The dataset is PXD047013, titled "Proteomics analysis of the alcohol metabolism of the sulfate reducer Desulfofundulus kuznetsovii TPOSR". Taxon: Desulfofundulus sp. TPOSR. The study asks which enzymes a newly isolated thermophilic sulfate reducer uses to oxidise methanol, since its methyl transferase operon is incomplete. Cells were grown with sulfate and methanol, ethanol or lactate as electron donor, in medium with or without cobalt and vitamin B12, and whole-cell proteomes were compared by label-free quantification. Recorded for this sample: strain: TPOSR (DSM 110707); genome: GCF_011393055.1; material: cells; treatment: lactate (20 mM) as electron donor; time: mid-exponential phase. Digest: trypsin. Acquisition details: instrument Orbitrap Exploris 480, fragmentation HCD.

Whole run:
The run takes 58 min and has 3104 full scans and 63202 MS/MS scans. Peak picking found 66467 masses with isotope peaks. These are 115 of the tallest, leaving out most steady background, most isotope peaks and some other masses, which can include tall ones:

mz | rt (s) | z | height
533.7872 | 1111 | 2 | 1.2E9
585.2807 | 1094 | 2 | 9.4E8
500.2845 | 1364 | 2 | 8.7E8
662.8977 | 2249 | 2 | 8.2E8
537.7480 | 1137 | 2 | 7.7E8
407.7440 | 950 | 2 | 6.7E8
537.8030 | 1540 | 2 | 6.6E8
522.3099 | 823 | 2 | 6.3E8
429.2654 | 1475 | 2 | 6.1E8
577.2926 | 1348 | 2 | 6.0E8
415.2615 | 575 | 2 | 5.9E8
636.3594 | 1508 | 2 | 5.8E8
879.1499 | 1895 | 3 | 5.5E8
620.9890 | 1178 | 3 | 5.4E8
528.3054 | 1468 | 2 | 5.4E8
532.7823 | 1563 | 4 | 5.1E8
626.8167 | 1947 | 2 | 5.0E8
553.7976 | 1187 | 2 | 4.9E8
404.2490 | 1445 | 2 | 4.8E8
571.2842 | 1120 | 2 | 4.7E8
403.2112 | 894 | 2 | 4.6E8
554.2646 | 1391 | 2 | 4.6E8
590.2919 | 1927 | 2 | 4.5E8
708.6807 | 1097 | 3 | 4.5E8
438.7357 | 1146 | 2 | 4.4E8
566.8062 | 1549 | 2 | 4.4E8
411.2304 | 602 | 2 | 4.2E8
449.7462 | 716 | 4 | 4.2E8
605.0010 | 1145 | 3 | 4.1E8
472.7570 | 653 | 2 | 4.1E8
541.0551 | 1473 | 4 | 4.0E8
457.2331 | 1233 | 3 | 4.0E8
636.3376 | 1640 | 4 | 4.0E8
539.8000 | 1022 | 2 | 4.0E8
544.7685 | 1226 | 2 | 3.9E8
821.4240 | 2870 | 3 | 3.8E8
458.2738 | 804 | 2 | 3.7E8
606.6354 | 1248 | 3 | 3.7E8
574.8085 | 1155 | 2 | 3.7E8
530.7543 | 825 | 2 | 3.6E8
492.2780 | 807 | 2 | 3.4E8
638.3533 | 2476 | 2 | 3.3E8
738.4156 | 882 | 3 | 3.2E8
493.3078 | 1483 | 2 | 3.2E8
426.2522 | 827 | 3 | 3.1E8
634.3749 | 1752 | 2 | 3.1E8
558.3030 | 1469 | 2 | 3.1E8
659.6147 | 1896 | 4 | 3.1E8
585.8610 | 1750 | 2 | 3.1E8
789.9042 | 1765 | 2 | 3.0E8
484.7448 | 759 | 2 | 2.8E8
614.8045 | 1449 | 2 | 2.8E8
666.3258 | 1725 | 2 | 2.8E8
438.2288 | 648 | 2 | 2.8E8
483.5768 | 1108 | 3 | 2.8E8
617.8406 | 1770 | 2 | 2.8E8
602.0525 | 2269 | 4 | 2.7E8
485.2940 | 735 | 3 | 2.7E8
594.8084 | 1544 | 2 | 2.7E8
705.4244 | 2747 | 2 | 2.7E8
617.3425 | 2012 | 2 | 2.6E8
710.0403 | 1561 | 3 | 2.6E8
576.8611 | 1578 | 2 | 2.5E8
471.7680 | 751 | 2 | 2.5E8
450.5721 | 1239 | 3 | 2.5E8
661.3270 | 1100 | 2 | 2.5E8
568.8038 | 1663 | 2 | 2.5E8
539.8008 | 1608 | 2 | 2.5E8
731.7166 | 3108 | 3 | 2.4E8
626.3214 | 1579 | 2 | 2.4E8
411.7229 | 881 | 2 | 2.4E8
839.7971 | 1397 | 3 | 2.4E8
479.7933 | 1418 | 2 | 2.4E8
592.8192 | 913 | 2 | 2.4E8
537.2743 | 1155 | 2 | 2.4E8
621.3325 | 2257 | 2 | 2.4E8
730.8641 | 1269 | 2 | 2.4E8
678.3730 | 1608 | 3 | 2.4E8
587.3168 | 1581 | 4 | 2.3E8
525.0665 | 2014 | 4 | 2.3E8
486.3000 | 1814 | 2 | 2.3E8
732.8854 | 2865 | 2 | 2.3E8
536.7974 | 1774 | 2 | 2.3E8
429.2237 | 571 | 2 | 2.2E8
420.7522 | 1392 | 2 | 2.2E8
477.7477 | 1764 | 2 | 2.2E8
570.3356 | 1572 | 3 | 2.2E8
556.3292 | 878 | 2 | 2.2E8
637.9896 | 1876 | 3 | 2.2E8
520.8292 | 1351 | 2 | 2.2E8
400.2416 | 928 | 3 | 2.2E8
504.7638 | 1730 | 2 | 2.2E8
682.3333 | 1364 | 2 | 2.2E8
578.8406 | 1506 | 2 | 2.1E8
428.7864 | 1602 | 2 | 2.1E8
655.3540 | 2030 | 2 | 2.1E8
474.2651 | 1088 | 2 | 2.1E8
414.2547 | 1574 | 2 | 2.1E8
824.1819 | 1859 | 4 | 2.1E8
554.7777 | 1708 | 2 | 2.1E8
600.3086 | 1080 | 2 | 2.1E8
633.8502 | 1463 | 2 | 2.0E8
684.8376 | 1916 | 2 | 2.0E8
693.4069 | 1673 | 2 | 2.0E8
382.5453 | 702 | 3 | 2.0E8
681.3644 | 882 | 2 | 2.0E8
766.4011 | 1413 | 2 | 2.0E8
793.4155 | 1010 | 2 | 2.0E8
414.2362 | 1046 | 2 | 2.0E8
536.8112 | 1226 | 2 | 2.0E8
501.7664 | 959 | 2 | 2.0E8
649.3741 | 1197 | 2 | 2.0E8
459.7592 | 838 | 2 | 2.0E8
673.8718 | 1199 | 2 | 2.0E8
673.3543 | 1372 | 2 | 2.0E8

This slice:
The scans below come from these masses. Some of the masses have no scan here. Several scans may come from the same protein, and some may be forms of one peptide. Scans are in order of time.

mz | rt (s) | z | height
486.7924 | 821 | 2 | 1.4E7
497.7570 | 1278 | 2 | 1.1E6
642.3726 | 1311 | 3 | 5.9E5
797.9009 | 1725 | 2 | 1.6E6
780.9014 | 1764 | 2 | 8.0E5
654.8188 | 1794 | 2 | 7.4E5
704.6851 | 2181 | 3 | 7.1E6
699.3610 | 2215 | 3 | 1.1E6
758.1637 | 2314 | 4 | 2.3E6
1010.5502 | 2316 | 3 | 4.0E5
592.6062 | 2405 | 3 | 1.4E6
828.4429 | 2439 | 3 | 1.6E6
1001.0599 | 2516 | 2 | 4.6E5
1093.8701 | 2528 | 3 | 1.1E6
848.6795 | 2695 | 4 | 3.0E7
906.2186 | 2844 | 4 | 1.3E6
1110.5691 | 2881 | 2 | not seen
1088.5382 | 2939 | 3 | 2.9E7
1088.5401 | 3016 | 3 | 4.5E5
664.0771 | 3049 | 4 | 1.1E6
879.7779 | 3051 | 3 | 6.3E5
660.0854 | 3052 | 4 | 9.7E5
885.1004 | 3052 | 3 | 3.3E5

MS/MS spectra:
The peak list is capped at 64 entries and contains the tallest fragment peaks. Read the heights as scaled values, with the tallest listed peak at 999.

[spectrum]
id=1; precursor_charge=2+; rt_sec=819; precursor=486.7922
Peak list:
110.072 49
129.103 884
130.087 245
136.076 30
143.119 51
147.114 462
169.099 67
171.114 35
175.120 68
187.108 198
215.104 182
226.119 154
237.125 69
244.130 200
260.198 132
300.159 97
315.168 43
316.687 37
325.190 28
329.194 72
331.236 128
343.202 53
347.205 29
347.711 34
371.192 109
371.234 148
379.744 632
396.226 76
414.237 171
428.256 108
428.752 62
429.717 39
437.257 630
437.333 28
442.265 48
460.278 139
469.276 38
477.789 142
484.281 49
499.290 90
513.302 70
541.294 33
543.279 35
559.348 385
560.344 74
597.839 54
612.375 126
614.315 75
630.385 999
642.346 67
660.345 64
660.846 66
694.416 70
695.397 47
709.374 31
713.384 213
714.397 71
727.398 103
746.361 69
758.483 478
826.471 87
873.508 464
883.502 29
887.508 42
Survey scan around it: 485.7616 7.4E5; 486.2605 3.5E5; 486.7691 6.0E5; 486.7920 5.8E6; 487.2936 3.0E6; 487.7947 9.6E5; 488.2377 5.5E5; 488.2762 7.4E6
Peptide call: VDKAVEAIK
Confidence in the match: firm
From: Chaperonin GroEL (groEL, A0A1M6E6S5, Desulfofundulus thermosubterraneus)
Annotation:
129.103 → y1-18
130.087 → y1-17
143.119 → internal AV-28
147.114 → y1
171.114 → internal AV
187.108 → a2
215.104 → b2
244.130 → internal DK
260.198 → y2
300.159 → internal AVE
315.168 → internal DKA
325.190 → b3-18
331.236 → y3
343.202 → b3
371.192 → internal AVEA
371.234 → y7-17^2+
379.744 → y7^2+
396.226 → b4-18
414.237 → b4
428.256 → y8-18^2+
437.257 → y8^2+
442.265 → y4-18
460.278 → y4
477.789 → precursor-18^2+
513.302 → b5
559.348 → y5
612.375 → y6-18
630.385 → y6
642.346 → b6
713.384 → b7
758.483 → y7
826.471 → b8
873.508 → y8

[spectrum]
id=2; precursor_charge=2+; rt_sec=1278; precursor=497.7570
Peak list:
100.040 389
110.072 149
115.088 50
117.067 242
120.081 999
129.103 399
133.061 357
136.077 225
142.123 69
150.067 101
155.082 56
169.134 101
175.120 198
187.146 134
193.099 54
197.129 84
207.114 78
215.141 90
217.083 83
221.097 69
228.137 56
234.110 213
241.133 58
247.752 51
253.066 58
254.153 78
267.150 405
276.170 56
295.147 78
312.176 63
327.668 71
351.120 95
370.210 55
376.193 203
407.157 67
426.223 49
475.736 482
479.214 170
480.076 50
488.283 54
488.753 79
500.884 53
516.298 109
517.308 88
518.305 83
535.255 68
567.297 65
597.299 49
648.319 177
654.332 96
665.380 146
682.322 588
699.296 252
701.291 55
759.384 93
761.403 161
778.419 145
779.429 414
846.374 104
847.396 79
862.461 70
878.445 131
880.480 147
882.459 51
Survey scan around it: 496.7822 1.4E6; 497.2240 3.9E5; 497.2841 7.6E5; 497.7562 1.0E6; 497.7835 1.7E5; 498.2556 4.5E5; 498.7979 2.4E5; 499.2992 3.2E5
Peptide call: KFGSPMITN
Confidence in the match: tentative
From: Chaperonin GroEL (groEL, A0A1M6E6S5, Desulfofundulus thermosubterraneus), if the peptide is right
Annotation:
120.081 → imm F
133.061 → y1
217.083 → y2-17
234.110 → y2
276.170 → b2
488.753 → precursor-18^2+
648.319 → b6
761.403 → b7
862.461 → b8

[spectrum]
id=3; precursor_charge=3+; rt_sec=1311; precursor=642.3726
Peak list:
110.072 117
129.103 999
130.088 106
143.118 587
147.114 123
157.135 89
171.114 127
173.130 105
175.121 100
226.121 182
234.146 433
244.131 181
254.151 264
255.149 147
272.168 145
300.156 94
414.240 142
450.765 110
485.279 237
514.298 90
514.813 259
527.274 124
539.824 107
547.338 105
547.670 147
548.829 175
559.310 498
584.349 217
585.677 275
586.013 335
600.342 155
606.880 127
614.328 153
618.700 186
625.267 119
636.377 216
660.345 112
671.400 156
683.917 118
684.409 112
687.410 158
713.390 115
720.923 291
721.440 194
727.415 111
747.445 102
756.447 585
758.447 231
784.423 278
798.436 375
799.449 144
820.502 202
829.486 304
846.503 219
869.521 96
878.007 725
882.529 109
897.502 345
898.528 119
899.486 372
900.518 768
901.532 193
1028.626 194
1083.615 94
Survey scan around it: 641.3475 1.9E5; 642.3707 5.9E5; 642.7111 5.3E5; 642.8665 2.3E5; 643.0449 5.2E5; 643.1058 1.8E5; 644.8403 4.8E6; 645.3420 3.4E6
Peptide call: AVDKAVEAIKAAAKPVESK
Confidence in the match: good
From: Chaperonin GroEL (groEL, A0A1M6E6S5, Desulfofundulus thermosubterraneus)
Annotation:
129.103 → y1-18
130.088 → y1-17
143.118 → a2
147.114 → y1
171.114 → b2
234.146 → y2
244.131 → internal DK
300.156 → internal AVE
414.240 → b4
450.765 → y9^2+
485.279 → b5
514.813 → y10^2+
539.824 → b11-18^2+
547.338 → y16^3+
547.670 → y16^3+ isotope
548.829 → b11^2+
559.310 → y5
584.349 → b6
585.677 → y17^3+
586.013 → y17^3+ isotope
606.880 → y12^2+
618.700 → y18^3+
636.377 → precursor-18^3+
671.400 → y13^2+
683.917 → b14^2+
687.410 → y6
713.390 → b7
720.923 → y14^2+
747.445 → y15-18^2+
756.447 → y15^2+
758.447 → y7
784.423 → b8
820.502 → y16^2+
829.486 → y8
846.503 → b17^2+
869.521 → a9
878.007 → y17^2+
882.529 → y9-18
897.502 → b9
900.518 → y9
1028.626 → y10

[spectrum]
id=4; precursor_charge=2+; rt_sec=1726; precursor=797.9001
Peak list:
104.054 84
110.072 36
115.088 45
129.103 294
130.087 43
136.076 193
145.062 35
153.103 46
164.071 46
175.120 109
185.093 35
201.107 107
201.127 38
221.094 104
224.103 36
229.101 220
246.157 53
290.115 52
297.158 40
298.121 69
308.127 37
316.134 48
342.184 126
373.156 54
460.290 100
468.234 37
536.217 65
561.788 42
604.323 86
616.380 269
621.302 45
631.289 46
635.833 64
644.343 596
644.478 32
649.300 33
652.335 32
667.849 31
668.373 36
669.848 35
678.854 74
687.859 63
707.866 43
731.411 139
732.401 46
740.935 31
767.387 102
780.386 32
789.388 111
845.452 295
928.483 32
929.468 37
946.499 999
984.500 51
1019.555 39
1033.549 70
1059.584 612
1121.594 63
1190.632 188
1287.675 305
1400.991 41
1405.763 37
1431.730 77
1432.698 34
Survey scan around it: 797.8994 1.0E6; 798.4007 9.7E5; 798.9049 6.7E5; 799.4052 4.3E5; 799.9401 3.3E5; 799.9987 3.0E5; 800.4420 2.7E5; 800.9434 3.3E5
Peptide call: FGSPM[Oxidation]ITNDGVTIAR
Confidence in the match: firm
From: Chaperonin GroEL (groEL, A0A1M6E6S5, Desulfofundulus thermosubterraneus)
Annotation:
104.054 → imm M
145.062 → internal GS
175.120 → y1
185.093 → internal SP
246.157 → y2
460.290 → y4
536.217 → b5
616.380 → y6
631.289 → b6-18
649.300 → b6
652.335 → y12^2+
731.411 → y7
789.388 → precursor-17^2+
845.452 → y8
928.483 → y9-18
929.468 → y9-17
946.499 → y9
1059.584 → y10

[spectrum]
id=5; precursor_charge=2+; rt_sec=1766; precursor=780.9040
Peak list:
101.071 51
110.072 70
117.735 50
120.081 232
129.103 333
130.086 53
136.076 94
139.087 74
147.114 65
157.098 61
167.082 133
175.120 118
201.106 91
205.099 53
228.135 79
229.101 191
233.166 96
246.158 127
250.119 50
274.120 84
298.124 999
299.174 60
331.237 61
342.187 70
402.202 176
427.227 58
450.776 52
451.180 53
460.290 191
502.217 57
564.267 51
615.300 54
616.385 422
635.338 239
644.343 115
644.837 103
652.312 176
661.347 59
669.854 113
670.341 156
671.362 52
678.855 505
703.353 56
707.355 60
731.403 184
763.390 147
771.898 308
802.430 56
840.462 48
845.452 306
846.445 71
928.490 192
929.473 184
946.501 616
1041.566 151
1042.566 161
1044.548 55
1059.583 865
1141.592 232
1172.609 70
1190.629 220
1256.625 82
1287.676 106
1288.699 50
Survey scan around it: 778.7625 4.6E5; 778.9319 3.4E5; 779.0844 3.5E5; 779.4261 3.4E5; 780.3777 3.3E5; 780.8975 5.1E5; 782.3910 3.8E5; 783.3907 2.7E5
Relative to scan 4, this peptide measures about 33.99 Da lighter. Shared peaks include that scan's y1, y2, y4, y6, y7, y8, y9 and y10. Shifted by that mass: scan 4's b5 to 502.217, b6 to 615.300.
Peptide call: FGS[Dehydrated]PMITNDGVTIAR
Confidence in the match: good
From: Chaperonin GroEL (groEL, A0A1M6E6S5, Desulfofundulus thermosubterraneus)
Annotation:
120.081 → imm F
129.103 → internal GV-28
139.087 → internal S[Dehydrated]P-28
157.098 → internal GV
167.082 → internal S[Dehydrated]P
175.120 → y1
201.106 → internal PM-28
205.099 → b2
229.101 → internal PM
246.158 → y2
274.120 → b3
298.124 → internal S[Dehydrated]PM
342.187 → internal PMI
460.290 → y4
502.217 → b5
615.300 → b6
616.385 → y6
635.338 → y12-18^2+
644.343 → y12^2+
669.854 → y13-18^2+
670.341 → y13-17^2+
678.855 → y13^2+
731.403 → y7
771.898 → precursor-18^2+
845.452 → y8
928.490 → y9-18
929.473 → y9-17
946.501 → y9
1041.566 → y10-18
1042.566 → y10-17
1059.583 → y10
1172.609 → y11-18
1190.629 → y11
1287.676 → y12

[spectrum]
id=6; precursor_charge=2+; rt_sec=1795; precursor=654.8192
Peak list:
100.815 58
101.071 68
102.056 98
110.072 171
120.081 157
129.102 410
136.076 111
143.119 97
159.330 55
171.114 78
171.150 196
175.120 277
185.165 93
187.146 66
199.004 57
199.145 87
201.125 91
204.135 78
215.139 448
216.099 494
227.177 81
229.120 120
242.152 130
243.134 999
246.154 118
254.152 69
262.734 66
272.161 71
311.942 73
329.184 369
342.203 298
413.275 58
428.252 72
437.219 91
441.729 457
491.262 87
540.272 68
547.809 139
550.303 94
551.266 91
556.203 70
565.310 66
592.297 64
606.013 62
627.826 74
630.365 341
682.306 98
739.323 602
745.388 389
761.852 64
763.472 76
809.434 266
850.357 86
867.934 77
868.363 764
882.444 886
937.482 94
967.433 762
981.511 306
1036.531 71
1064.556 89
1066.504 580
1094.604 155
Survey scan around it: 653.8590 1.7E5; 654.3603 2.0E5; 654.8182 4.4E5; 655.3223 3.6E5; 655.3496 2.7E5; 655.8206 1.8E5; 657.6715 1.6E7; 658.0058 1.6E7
Peptide call: LEVVEGMNFDR
Confidence in the match: firm
From: Chaperonin GroEL (groEL, A0A1M6E6S5, Desulfofundulus thermosubterraneus)
Annotation:
102.056 → imm E
120.081 → imm F
171.150 → internal VV-28
175.120 → y1
199.145 → internal VV
201.125 → internal EV-28
215.139 → a2
229.120 → internal EV
243.134 → b2
342.203 → b3
437.219 → y3
551.266 → y4
682.306 → y5
739.323 → y6
850.357 → y7-18
868.363 → y7
967.433 → y8
1066.504 → y9

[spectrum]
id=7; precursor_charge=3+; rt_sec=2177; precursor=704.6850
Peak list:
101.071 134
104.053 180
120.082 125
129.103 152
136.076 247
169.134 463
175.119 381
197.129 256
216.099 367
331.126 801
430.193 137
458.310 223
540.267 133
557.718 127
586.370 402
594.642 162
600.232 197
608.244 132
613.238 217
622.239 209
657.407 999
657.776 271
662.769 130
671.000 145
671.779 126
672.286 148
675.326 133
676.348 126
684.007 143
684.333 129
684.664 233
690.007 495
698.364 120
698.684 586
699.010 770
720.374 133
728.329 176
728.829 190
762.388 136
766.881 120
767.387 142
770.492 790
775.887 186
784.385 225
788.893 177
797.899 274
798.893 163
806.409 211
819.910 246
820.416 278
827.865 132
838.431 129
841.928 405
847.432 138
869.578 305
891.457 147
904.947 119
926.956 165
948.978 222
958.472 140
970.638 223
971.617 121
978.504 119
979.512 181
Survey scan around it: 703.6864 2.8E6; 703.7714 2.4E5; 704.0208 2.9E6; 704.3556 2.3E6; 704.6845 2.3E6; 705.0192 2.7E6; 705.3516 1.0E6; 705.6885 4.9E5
Peptide call: TNDVAGDGTTTATVLAQAIVR with a calcium ion in place of two protons (+37.947 Da) (unlocalised)
Confidence in the match: tentative
From: Chaperonin GroEL (groEL, A0A1M6E6S5, Desulfofundulus thermosubterraneus), if the peptide is right
Annotation:
101.071 → imm Q
175.119 → y1
216.099 → b2
331.126 → b3
430.193 → b4
458.310 → y4
586.370 → y5
594.642 → y18^3+
657.407 → y6
671.000 → y20^3+
698.684 → precursor-18^3+
699.010 → precursor-17^3+
770.492 → y7
797.899 → y16-17^2+
806.409 → y16^2+
841.928 → y17^2+
891.457 → y18^2+
948.978 → y19^2+

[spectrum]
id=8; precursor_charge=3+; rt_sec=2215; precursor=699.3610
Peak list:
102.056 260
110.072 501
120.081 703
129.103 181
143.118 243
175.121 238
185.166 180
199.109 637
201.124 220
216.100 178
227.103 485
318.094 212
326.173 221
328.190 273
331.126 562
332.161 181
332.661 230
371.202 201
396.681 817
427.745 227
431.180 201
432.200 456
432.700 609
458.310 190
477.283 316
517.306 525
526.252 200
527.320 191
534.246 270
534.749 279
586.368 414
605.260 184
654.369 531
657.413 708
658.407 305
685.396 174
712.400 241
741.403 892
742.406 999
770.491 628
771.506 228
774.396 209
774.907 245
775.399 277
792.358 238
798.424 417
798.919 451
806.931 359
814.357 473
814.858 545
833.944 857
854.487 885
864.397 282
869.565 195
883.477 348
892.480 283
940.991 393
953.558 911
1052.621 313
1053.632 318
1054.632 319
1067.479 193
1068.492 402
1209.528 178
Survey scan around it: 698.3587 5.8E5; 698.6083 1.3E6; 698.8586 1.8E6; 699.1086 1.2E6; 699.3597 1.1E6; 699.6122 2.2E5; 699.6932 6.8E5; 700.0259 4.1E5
Peptide call: TNDVAGDGTTTATVLAQAIVR with a sodium ion in place of a proton (+21.982 Da) (unlocalised)
Confidence in the match: good
From: Chaperonin GroEL (groEL, A0A1M6E6S5, Desulfofundulus thermosubterraneus)
Annotation:
175.121 → y1
216.100 → b2
331.126 → b3
458.310 → y4
586.368 → y5
657.413 → y6
770.491 → y7
798.424 → y16^2+
798.919 → y16^2+ isotope
833.944 → y17^2+
869.565 → y8
883.477 → y18^2+
940.991 → y19^2+

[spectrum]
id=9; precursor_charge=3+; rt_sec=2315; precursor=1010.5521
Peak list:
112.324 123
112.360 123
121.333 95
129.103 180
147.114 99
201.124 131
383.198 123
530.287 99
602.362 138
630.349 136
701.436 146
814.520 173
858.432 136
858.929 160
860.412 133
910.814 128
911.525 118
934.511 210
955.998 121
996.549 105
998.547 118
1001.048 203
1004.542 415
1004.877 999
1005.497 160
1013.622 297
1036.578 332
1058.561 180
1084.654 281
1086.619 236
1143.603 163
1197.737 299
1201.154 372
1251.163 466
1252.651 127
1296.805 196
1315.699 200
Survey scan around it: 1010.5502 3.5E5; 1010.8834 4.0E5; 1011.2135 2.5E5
Peptide call: EVATKTNDVAGDGTTTATVLAQAIVREGLK
Confidence in the match: good
From: Chaperonin GroEL (groEL, A0A1M6E6S5, Desulfofundulus thermosubterraneus)
Annotation:
129.103 → y1-18
147.114 → y1
201.124 → a2
383.198 → b4-18
602.362 → y5
630.349 → b6
701.436 → y6
814.520 → y7
934.511 → y28^3+
1001.048 → y20^2+
1004.542 → precursor-18^3+
1004.877 → precursor-17^3+
1013.622 → y9
1036.578 → y21^2+
1084.654 → y10
1197.737 → y11
1251.163 → y25^2+
1296.805 → y12

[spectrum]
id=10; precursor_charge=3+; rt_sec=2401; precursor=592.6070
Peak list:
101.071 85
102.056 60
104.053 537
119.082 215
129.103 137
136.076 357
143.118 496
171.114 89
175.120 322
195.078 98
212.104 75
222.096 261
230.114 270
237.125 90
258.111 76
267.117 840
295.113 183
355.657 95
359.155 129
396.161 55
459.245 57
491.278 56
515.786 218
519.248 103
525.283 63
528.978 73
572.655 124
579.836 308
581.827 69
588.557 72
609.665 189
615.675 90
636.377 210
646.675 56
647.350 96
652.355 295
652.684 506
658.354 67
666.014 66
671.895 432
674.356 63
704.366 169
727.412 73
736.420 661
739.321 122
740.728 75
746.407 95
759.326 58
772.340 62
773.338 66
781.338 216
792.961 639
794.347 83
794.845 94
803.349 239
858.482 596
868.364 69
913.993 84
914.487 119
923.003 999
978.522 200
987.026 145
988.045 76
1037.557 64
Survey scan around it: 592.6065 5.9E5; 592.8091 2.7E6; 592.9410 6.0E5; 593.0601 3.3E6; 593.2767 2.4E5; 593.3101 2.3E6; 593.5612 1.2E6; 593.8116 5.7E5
Peptide call: GIGTTLEVVEGMNFDR with a calcium ion in place of two protons (+37.947 Da); the site is not settled
Confidence in the match: speculative
From: Chaperonin GroEL (groEL, A0A1M6E6S5, Desulfofundulus thermosubterraneus), if the peptide is right
Annotation:
102.056 → imm E
104.053 → imm M
143.118 → a2
171.114 → b2
175.120 → y1
739.321 → y6
794.347 → y14-18^2+
794.845 → y14-18^2+ isotope
803.349 → y14^2+
868.364 → y7

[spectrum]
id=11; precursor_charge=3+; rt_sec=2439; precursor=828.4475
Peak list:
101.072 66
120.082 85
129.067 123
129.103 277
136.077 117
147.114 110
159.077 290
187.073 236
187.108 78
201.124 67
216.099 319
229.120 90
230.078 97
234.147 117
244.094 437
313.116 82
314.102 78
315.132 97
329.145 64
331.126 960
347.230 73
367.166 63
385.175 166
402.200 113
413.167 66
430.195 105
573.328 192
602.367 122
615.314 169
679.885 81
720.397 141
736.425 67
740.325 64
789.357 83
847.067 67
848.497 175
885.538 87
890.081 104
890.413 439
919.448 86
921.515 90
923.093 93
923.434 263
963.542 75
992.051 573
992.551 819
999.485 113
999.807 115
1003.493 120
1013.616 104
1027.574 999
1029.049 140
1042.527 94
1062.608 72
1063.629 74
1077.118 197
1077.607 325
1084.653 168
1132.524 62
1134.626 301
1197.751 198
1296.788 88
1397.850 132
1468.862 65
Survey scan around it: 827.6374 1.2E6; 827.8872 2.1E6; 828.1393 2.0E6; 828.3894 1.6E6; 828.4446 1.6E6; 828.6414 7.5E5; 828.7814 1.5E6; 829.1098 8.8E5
Peptide call: TNDVAGDGT[Dehydrated]TTATVLAQAIVREGLK
Confidence in the match: speculative
Alternative assignments: TNDVAGDGTT[Dehydrated]TATVLAQAIVREGLK (speculative); TNDVAGDGTTT[Dehydrated]ATVLAQAIVREGLK (speculative); TNDVAGD[Dehydrated]GTTTATVLAQAIVREGLK (speculative)
From: Chaperonin GroEL (groEL, A0A1M6E6S5, Desulfofundulus thermosubterraneus)
Annotation, taking the likeliest candidate:
101.072 → imm Q
129.067 → internal AG
129.103 → y1-18
147.114 → y1
159.077 → internal EG-28
187.073 → internal EG
201.124 → internal TV
216.099 → b2
230.078 → internal ND
244.094 → internal AGD
313.116 → b3-18
314.102 → b3-17
329.145 → internal NDV
331.126 → b3
402.200 → a4
413.167 → b4-17
430.195 → b4
602.367 → y5
963.542 → y19^2+
992.051 → y20^2+
992.551 → y20^2+ isotope
1013.616 → y9
1027.574 → y21^2+
1077.118 → y22^2+
1084.653 → y10
1134.626 → y23^2+
1197.751 → y11
1296.788 → y12
1397.850 → y13

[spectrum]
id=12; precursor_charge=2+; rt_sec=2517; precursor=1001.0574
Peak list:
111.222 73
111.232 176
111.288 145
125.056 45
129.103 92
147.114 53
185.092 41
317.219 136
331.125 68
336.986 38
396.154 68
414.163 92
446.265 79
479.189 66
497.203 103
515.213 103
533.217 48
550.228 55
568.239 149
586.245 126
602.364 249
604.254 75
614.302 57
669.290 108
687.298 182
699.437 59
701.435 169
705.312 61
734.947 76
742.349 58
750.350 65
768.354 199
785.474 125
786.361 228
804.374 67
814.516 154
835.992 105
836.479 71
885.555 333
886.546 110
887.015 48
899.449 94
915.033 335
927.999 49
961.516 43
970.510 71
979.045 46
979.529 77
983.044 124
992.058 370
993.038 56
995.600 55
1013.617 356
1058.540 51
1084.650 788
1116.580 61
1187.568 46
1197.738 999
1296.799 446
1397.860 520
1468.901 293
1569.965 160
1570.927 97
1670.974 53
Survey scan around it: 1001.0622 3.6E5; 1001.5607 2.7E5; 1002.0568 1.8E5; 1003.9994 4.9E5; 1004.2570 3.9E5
Against scan 9, this peptide measures about 1028.53 Da lighter. Shared peaks include that scan's y1, y5, y6, y7, y9, y10, y11 and y12.
Peptide call: GDGTTTATVLAQAIVREGLK
Confidence in the match: firm
From: Chaperonin GroEL (groEL, A0A1M6E6S5, Desulfofundulus thermosubterraneus)
Annotation:
129.103 → y1-18
147.114 → y1
317.219 → y3
331.125 → b4
414.163 → b5-18
446.265 → y4
515.213 → b6-18
533.217 → b6
586.245 → b7-18
602.364 → y5
604.254 → b7
687.298 → b8-18
699.437 → y13^2+
701.435 → y6
705.312 → b8
734.947 → y14^2+
785.474 → y15^2+
786.361 → b9-18
804.374 → b9
814.516 → y7
835.992 → y16^2+
885.555 → y8
899.449 → b10-18
915.033 → y18^2+
927.999 → b19^2+
992.058 → precursor-18^2+
995.600 → y9-18
1013.617 → y9
1084.650 → y10
1187.568 → b13
1197.738 → y11
1296.799 → y12
1397.860 → y13
1468.901 → y14
1670.974 → y16

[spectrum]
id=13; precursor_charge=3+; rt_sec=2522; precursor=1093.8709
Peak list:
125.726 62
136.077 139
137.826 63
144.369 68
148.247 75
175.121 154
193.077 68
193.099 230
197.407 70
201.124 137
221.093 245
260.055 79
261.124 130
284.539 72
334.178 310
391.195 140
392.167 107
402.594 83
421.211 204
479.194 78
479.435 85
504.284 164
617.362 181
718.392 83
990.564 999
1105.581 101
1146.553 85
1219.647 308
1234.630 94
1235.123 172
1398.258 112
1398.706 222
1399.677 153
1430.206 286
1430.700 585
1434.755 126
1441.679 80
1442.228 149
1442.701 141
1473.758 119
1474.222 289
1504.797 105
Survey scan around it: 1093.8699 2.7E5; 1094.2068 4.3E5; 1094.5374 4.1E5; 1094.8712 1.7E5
Peptide call: no confident match

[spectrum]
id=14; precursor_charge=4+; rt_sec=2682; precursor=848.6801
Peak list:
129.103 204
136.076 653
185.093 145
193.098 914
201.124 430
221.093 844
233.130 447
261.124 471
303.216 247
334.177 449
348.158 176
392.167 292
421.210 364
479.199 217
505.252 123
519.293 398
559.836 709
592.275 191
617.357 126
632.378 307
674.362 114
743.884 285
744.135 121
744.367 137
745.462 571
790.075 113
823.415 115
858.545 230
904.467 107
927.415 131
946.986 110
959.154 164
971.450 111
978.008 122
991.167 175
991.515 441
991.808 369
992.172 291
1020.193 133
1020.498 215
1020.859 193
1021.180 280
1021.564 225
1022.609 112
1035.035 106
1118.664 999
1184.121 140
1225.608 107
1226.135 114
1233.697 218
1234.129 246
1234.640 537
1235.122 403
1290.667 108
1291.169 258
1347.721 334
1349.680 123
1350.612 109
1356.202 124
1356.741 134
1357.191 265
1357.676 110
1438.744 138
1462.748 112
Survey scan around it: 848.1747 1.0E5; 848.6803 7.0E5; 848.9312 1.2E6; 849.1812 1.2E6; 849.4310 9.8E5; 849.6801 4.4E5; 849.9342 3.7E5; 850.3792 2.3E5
Peptide call: not identified

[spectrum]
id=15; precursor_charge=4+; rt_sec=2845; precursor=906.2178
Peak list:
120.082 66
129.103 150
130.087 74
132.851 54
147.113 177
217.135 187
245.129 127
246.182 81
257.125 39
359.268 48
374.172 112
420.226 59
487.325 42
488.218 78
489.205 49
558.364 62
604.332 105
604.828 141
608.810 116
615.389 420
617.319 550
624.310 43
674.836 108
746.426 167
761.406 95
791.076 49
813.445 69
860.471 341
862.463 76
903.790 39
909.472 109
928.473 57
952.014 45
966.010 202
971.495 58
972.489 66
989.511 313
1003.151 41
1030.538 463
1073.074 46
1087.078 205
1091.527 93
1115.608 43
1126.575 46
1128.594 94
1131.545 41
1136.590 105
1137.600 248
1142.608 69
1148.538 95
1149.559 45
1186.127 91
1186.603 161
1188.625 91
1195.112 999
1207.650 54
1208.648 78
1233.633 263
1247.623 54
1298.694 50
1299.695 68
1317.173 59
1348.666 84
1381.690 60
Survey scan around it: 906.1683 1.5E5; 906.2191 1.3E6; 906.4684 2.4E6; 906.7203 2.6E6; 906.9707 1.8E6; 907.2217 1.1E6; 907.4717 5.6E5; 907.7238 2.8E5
Peptide call: KFGSPMITNDGVTIAREIELTDPFENMGAQLVK
Confidence in the match: firm
From: Chaperonin GroEL (groEL, A0A1M6E6S5, Desulfofundulus thermosubterraneus)
Annotation:
120.082 → imm F
129.103 → y1-18
130.087 → y1-17
147.113 → y1
217.135 → internal PF-28
245.129 → internal PF
246.182 → y2
257.125 → internal GAQ
359.268 → y3
374.172 → internal PFE
420.226 → b4
487.325 → y4
488.218 → internal PFEN
489.205 → internal DPFE
558.364 → y5
608.810 → y11-17^2+
615.389 → y6
617.319 → y11^2+
624.310 → b12^2+
674.836 → b13^2+
746.426 → y7
761.406 → b7
860.471 → y8
862.463 → b8
909.472 → b17^2+
966.010 → b18^2+
971.495 → y9-18
972.489 → y9-17
989.511 → y9
1003.151 → b27^3+
1030.538 → b19^2+
1087.078 → b20^2+
1091.527 → b10
1128.594 → b21-18^2+
1136.590 → y10
1137.600 → b21^2+
1148.538 → b11
1186.127 → b22-18^2+
1186.603 → b22-17^2+
1195.112 → b22^2+
1233.633 → y11
1247.623 → b12
1317.173 → b24^2+
1348.666 → b13
1381.690 → b25^2+

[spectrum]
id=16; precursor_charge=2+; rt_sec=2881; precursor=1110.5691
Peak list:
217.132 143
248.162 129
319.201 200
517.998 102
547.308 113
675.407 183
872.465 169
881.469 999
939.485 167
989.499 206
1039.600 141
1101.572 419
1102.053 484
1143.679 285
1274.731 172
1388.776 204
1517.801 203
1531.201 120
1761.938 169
Peptide call: ELTDPFENMGAQLVKEVATK
Confidence in the match: firm
From: Chaperonin GroEL (groEL, A0A1M6E6S5, Desulfofundulus thermosubterraneus)
Annotation:
248.162 → y2
319.201 → y3
547.308 → y5
675.407 → y6
872.465 → y16-18^2+
881.469 → y16^2+
989.499 → y18^2+
1101.572 → precursor-18^2+
1102.053 → precursor-17^2+
1143.679 → y11
1274.731 → y12
1388.776 → y13
1517.801 → y14
1761.938 → y16

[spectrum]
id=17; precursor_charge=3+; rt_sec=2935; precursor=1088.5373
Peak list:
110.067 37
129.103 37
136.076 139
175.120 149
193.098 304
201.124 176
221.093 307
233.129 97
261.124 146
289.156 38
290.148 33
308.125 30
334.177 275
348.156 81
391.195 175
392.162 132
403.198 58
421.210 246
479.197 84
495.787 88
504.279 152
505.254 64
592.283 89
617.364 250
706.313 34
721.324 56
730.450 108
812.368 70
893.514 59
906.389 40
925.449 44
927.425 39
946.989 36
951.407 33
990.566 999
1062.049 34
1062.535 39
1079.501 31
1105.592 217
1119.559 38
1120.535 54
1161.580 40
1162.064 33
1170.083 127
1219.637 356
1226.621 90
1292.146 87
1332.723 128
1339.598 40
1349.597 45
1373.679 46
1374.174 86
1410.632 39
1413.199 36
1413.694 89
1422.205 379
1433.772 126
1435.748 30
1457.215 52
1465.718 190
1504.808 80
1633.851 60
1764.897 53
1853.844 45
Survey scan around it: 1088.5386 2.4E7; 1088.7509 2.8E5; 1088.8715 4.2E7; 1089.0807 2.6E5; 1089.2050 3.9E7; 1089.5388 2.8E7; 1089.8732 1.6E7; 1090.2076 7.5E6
Peptide call: unidentified

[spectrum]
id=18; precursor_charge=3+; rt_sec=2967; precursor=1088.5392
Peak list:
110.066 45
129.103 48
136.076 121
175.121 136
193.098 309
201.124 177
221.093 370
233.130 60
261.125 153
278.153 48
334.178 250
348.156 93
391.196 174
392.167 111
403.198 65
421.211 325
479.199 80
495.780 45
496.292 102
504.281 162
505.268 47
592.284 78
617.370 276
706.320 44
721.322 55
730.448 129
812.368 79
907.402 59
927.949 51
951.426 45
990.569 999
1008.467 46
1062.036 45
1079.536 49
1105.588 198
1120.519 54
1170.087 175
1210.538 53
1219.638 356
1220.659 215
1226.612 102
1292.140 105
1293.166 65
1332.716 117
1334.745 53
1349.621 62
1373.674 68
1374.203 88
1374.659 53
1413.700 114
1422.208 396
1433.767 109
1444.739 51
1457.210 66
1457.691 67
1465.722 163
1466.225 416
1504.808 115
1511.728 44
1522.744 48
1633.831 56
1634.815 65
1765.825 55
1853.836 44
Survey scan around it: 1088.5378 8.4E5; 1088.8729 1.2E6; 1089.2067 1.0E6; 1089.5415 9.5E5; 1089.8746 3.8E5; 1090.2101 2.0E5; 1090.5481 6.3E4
Peptide call: no confident match

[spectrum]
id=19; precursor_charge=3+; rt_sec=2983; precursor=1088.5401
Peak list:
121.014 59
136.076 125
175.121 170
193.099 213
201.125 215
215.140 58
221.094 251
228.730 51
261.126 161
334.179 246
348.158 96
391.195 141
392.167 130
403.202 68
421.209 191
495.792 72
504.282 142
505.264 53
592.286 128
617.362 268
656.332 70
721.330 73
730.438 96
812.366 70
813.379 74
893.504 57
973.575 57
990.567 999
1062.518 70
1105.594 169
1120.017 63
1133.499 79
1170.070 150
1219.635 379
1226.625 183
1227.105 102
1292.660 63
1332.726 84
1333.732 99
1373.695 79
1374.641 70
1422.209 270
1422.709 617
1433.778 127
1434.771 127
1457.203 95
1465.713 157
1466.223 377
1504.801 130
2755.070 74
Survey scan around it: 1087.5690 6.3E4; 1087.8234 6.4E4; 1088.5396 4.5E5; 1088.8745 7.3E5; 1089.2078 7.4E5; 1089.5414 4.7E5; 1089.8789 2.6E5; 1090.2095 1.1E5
Peptide call: unidentified

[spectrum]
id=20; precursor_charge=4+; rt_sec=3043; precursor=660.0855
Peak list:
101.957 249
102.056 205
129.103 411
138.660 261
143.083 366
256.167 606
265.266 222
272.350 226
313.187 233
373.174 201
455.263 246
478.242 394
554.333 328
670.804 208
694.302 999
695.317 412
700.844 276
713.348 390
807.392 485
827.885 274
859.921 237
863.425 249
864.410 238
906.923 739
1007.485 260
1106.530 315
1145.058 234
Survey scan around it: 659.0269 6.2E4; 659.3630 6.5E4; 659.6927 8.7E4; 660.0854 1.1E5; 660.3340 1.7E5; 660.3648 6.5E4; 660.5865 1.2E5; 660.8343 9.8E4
Peptide call: AAIAQVASISANDPSIGELISEAMEK with a sodium ion in place of a proton (+21.982 Da) (unlocalised)
Confidence in the match: tentative
From: Chaperonin GroEL (groEL, A0A1M6E6S5, Desulfofundulus thermosubterraneus), if the peptide is right
Annotation:
102.056 → imm E
129.103 → y1-18
143.083 → b2
256.167 → b3
313.187 → internal IAQ
455.263 → b5
478.242 → y4
554.333 → b6
694.302 → y6
713.348 → y13^2+
807.392 → y7
827.885 → y15^2+
906.923 → y17^2+

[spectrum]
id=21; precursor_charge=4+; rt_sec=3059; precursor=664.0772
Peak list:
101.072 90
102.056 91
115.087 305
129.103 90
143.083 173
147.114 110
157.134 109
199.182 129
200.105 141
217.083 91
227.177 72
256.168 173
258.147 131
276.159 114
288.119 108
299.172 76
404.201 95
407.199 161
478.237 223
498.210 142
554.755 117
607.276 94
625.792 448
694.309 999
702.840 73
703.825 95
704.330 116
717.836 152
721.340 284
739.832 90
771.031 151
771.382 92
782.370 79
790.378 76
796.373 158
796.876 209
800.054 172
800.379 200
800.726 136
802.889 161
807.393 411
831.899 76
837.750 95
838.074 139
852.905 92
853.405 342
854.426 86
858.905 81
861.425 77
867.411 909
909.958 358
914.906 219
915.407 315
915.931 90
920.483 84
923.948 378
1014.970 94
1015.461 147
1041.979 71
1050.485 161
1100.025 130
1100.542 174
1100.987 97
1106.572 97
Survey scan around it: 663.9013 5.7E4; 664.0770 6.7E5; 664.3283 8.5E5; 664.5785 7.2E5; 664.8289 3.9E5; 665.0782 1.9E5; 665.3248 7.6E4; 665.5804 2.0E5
Peptide call: AAIAQVASISANDPSIGELISEAMEK with a calcium ion in place of two protons (+37.947 Da) (unlocalised)
Confidence in the match: good
From: Chaperonin GroEL (groEL, A0A1M6E6S5, Desulfofundulus thermosubterraneus)
Annotation:
101.072 → imm Q
102.056 → imm E
115.087 → a2
129.103 → y1-18
143.083 → b2
147.114 → y1
256.168 → b3
258.147 → y2-18
276.159 → y2
288.119 → internal SEA
299.172 → internal AQV
404.201 → y7^2+
407.199 → y3
478.237 → y4
607.276 → y5
694.309 → y6
790.378 → y7-17
807.393 → y7
914.906 → y17^2+
915.407 → y17^2+ isotope
920.483 → y8
1014.970 → y19^2+
1041.979 → y20-17^2+
1050.485 → y20^2+
1100.025 → y21^2+

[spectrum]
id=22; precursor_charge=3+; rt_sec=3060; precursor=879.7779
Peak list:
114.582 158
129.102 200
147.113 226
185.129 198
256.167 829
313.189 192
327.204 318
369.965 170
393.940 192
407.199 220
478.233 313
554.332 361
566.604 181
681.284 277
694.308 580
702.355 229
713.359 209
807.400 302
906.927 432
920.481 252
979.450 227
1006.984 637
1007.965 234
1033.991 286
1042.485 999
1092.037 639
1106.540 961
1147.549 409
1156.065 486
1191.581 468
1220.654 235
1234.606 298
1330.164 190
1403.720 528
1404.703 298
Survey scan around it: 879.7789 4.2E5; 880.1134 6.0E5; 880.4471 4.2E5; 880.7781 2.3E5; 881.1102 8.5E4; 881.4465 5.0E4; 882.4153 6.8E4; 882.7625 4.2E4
Relative to scan 21, the neutral mass is about 15.97 Da lighter. The peaks in common include scan 21's b3, y1, y3, y4, y6, y7 and y8. Moved by the same mass, divided by the ion's charge: scan 21's y17^2+ to 906.927, y19^2+ to 1006.984, y20^2+ to 1042.485, y21^2+ to 1092.037.
Peptide call: AAIAQVASISANDPSIGELISEAMEK and a sodium ion in place of a proton (+21.982 Da), position not fixed by the fragments
Confidence in the match: good
From: Chaperonin GroEL (groEL, A0A1M6E6S5, Desulfofundulus thermosubterraneus)
Annotation:
129.102 → y1-18
147.113 → y1
185.129 → internal AI
256.167 → b3
313.189 → internal IAQ
327.204 → b4
407.199 → y3
478.233 → y4
554.332 → b6
694.308 → y6
702.355 → y13^2+
807.400 → y7
906.927 → y17^2+
920.481 → y8
1006.984 → y19^2+
1033.991 → y20-17^2+
1042.485 → y20^2+
1092.037 → y21^2+
1106.540 → y10
1147.549 → y22-17^2+
1156.065 → y22^2+
1191.581 → y23^2+
1234.606 → b13
1403.720 → y13

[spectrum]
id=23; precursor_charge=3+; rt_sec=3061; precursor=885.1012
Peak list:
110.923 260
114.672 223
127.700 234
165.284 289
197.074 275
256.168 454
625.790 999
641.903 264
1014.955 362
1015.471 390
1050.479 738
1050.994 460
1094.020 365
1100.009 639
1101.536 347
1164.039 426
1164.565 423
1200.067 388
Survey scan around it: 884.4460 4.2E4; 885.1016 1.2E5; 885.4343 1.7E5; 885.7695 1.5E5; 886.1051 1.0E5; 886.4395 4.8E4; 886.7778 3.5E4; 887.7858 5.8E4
The same neutral mass and time as scan 21, whose b3, y19^2+, y20^2+ and y21^2+ are here too. So it is probably the same peptide, although on its own this scan gives no match.
Peptide call: unassigned

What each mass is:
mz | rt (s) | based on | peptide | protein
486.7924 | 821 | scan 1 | VDKAVEAIK | groEL
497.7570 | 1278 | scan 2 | KFGSPMITN (uncertain) | groEL, if the peptide is right
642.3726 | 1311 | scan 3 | AVDKAVEAIKAAAKPVESK | groEL
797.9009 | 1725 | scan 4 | FGSPM[Oxidation]ITNDGVTIAR | groEL
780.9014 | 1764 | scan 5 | FGS[Dehydrated]PMITNDGVTIAR | groEL
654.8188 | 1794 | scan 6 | LEVVEGMNFDR | groEL
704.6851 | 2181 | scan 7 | TNDVAGDGTTTATVLAQAIVR + a calcium ion in place of two protons (+37.947 Da) (site open) (only a guess) | groEL, if the peptide is right
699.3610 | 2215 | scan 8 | TNDVAGDGTTTATVLAQAIVR with a sodium ion in place of a proton (+21.982 Da) (unlocalised) | groEL
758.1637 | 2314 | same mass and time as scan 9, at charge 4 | EVATKTNDVAGDGTTTATVLAQAIVREGLK | groEL
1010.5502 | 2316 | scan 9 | EVATKTNDVAGDGTTTATVLAQAIVREGLK | groEL
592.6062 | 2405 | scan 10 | GIGTTLEVVEGMNFDR with a calcium ion in place of two protons (+37.947 Da); the site is not settled (only a guess) | groEL, if the peptide is right
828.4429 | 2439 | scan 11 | TNDVAGDGT[Dehydrated]TTATVLAQAIVREGLK (site uncertain) | groEL
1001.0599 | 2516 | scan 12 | GDGTTTATVLAQAIVREGLK | groEL
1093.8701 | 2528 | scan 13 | unknown | -
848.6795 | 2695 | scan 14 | unknown | -
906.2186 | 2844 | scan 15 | KFGSPMITNDGVTIAREIELTDPFENMGAQLVK | groEL
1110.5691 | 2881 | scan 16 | ELTDPFENMGAQLVKEVATK | groEL
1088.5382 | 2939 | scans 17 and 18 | unknown | -
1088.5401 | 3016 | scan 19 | unknown | -
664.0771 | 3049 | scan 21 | AAIAQVASISANDPSIGELISEAMEK, carrying a calcium ion in place of two protons (+37.947 Da) at an undetermined site | groEL
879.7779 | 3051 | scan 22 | AAIAQVASISANDPSIGELISEAMEK and a sodium ion in place of a proton (+21.982 Da), position not fixed by the fragments | groEL
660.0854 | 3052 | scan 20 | AAIAQVASISANDPSIGELISEAMEK with a sodium ion in place of a proton (+21.982 Da) (unlocalised) (only a guess) | groEL, if the peptide is right
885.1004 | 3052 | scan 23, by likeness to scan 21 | AAIAQVASISANDPSIGELISEAMEK plus a calcium ion in place of two protons (+37.947 Da), site not determined | groEL

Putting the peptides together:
- Scans 1, 3, 4, 5, 6, 8, 9, 11, 12, 15, 16, 21 and 22: 11 peptides of Chaperonin GroEL (groEL, A0A1M6E6S5, Desulfofundulus thermosubterraneus). These scans cover residues 43-105, 123-167 and 186-196 of its 539 residues. Scans 2, 7, 10 and 20 may belong here too.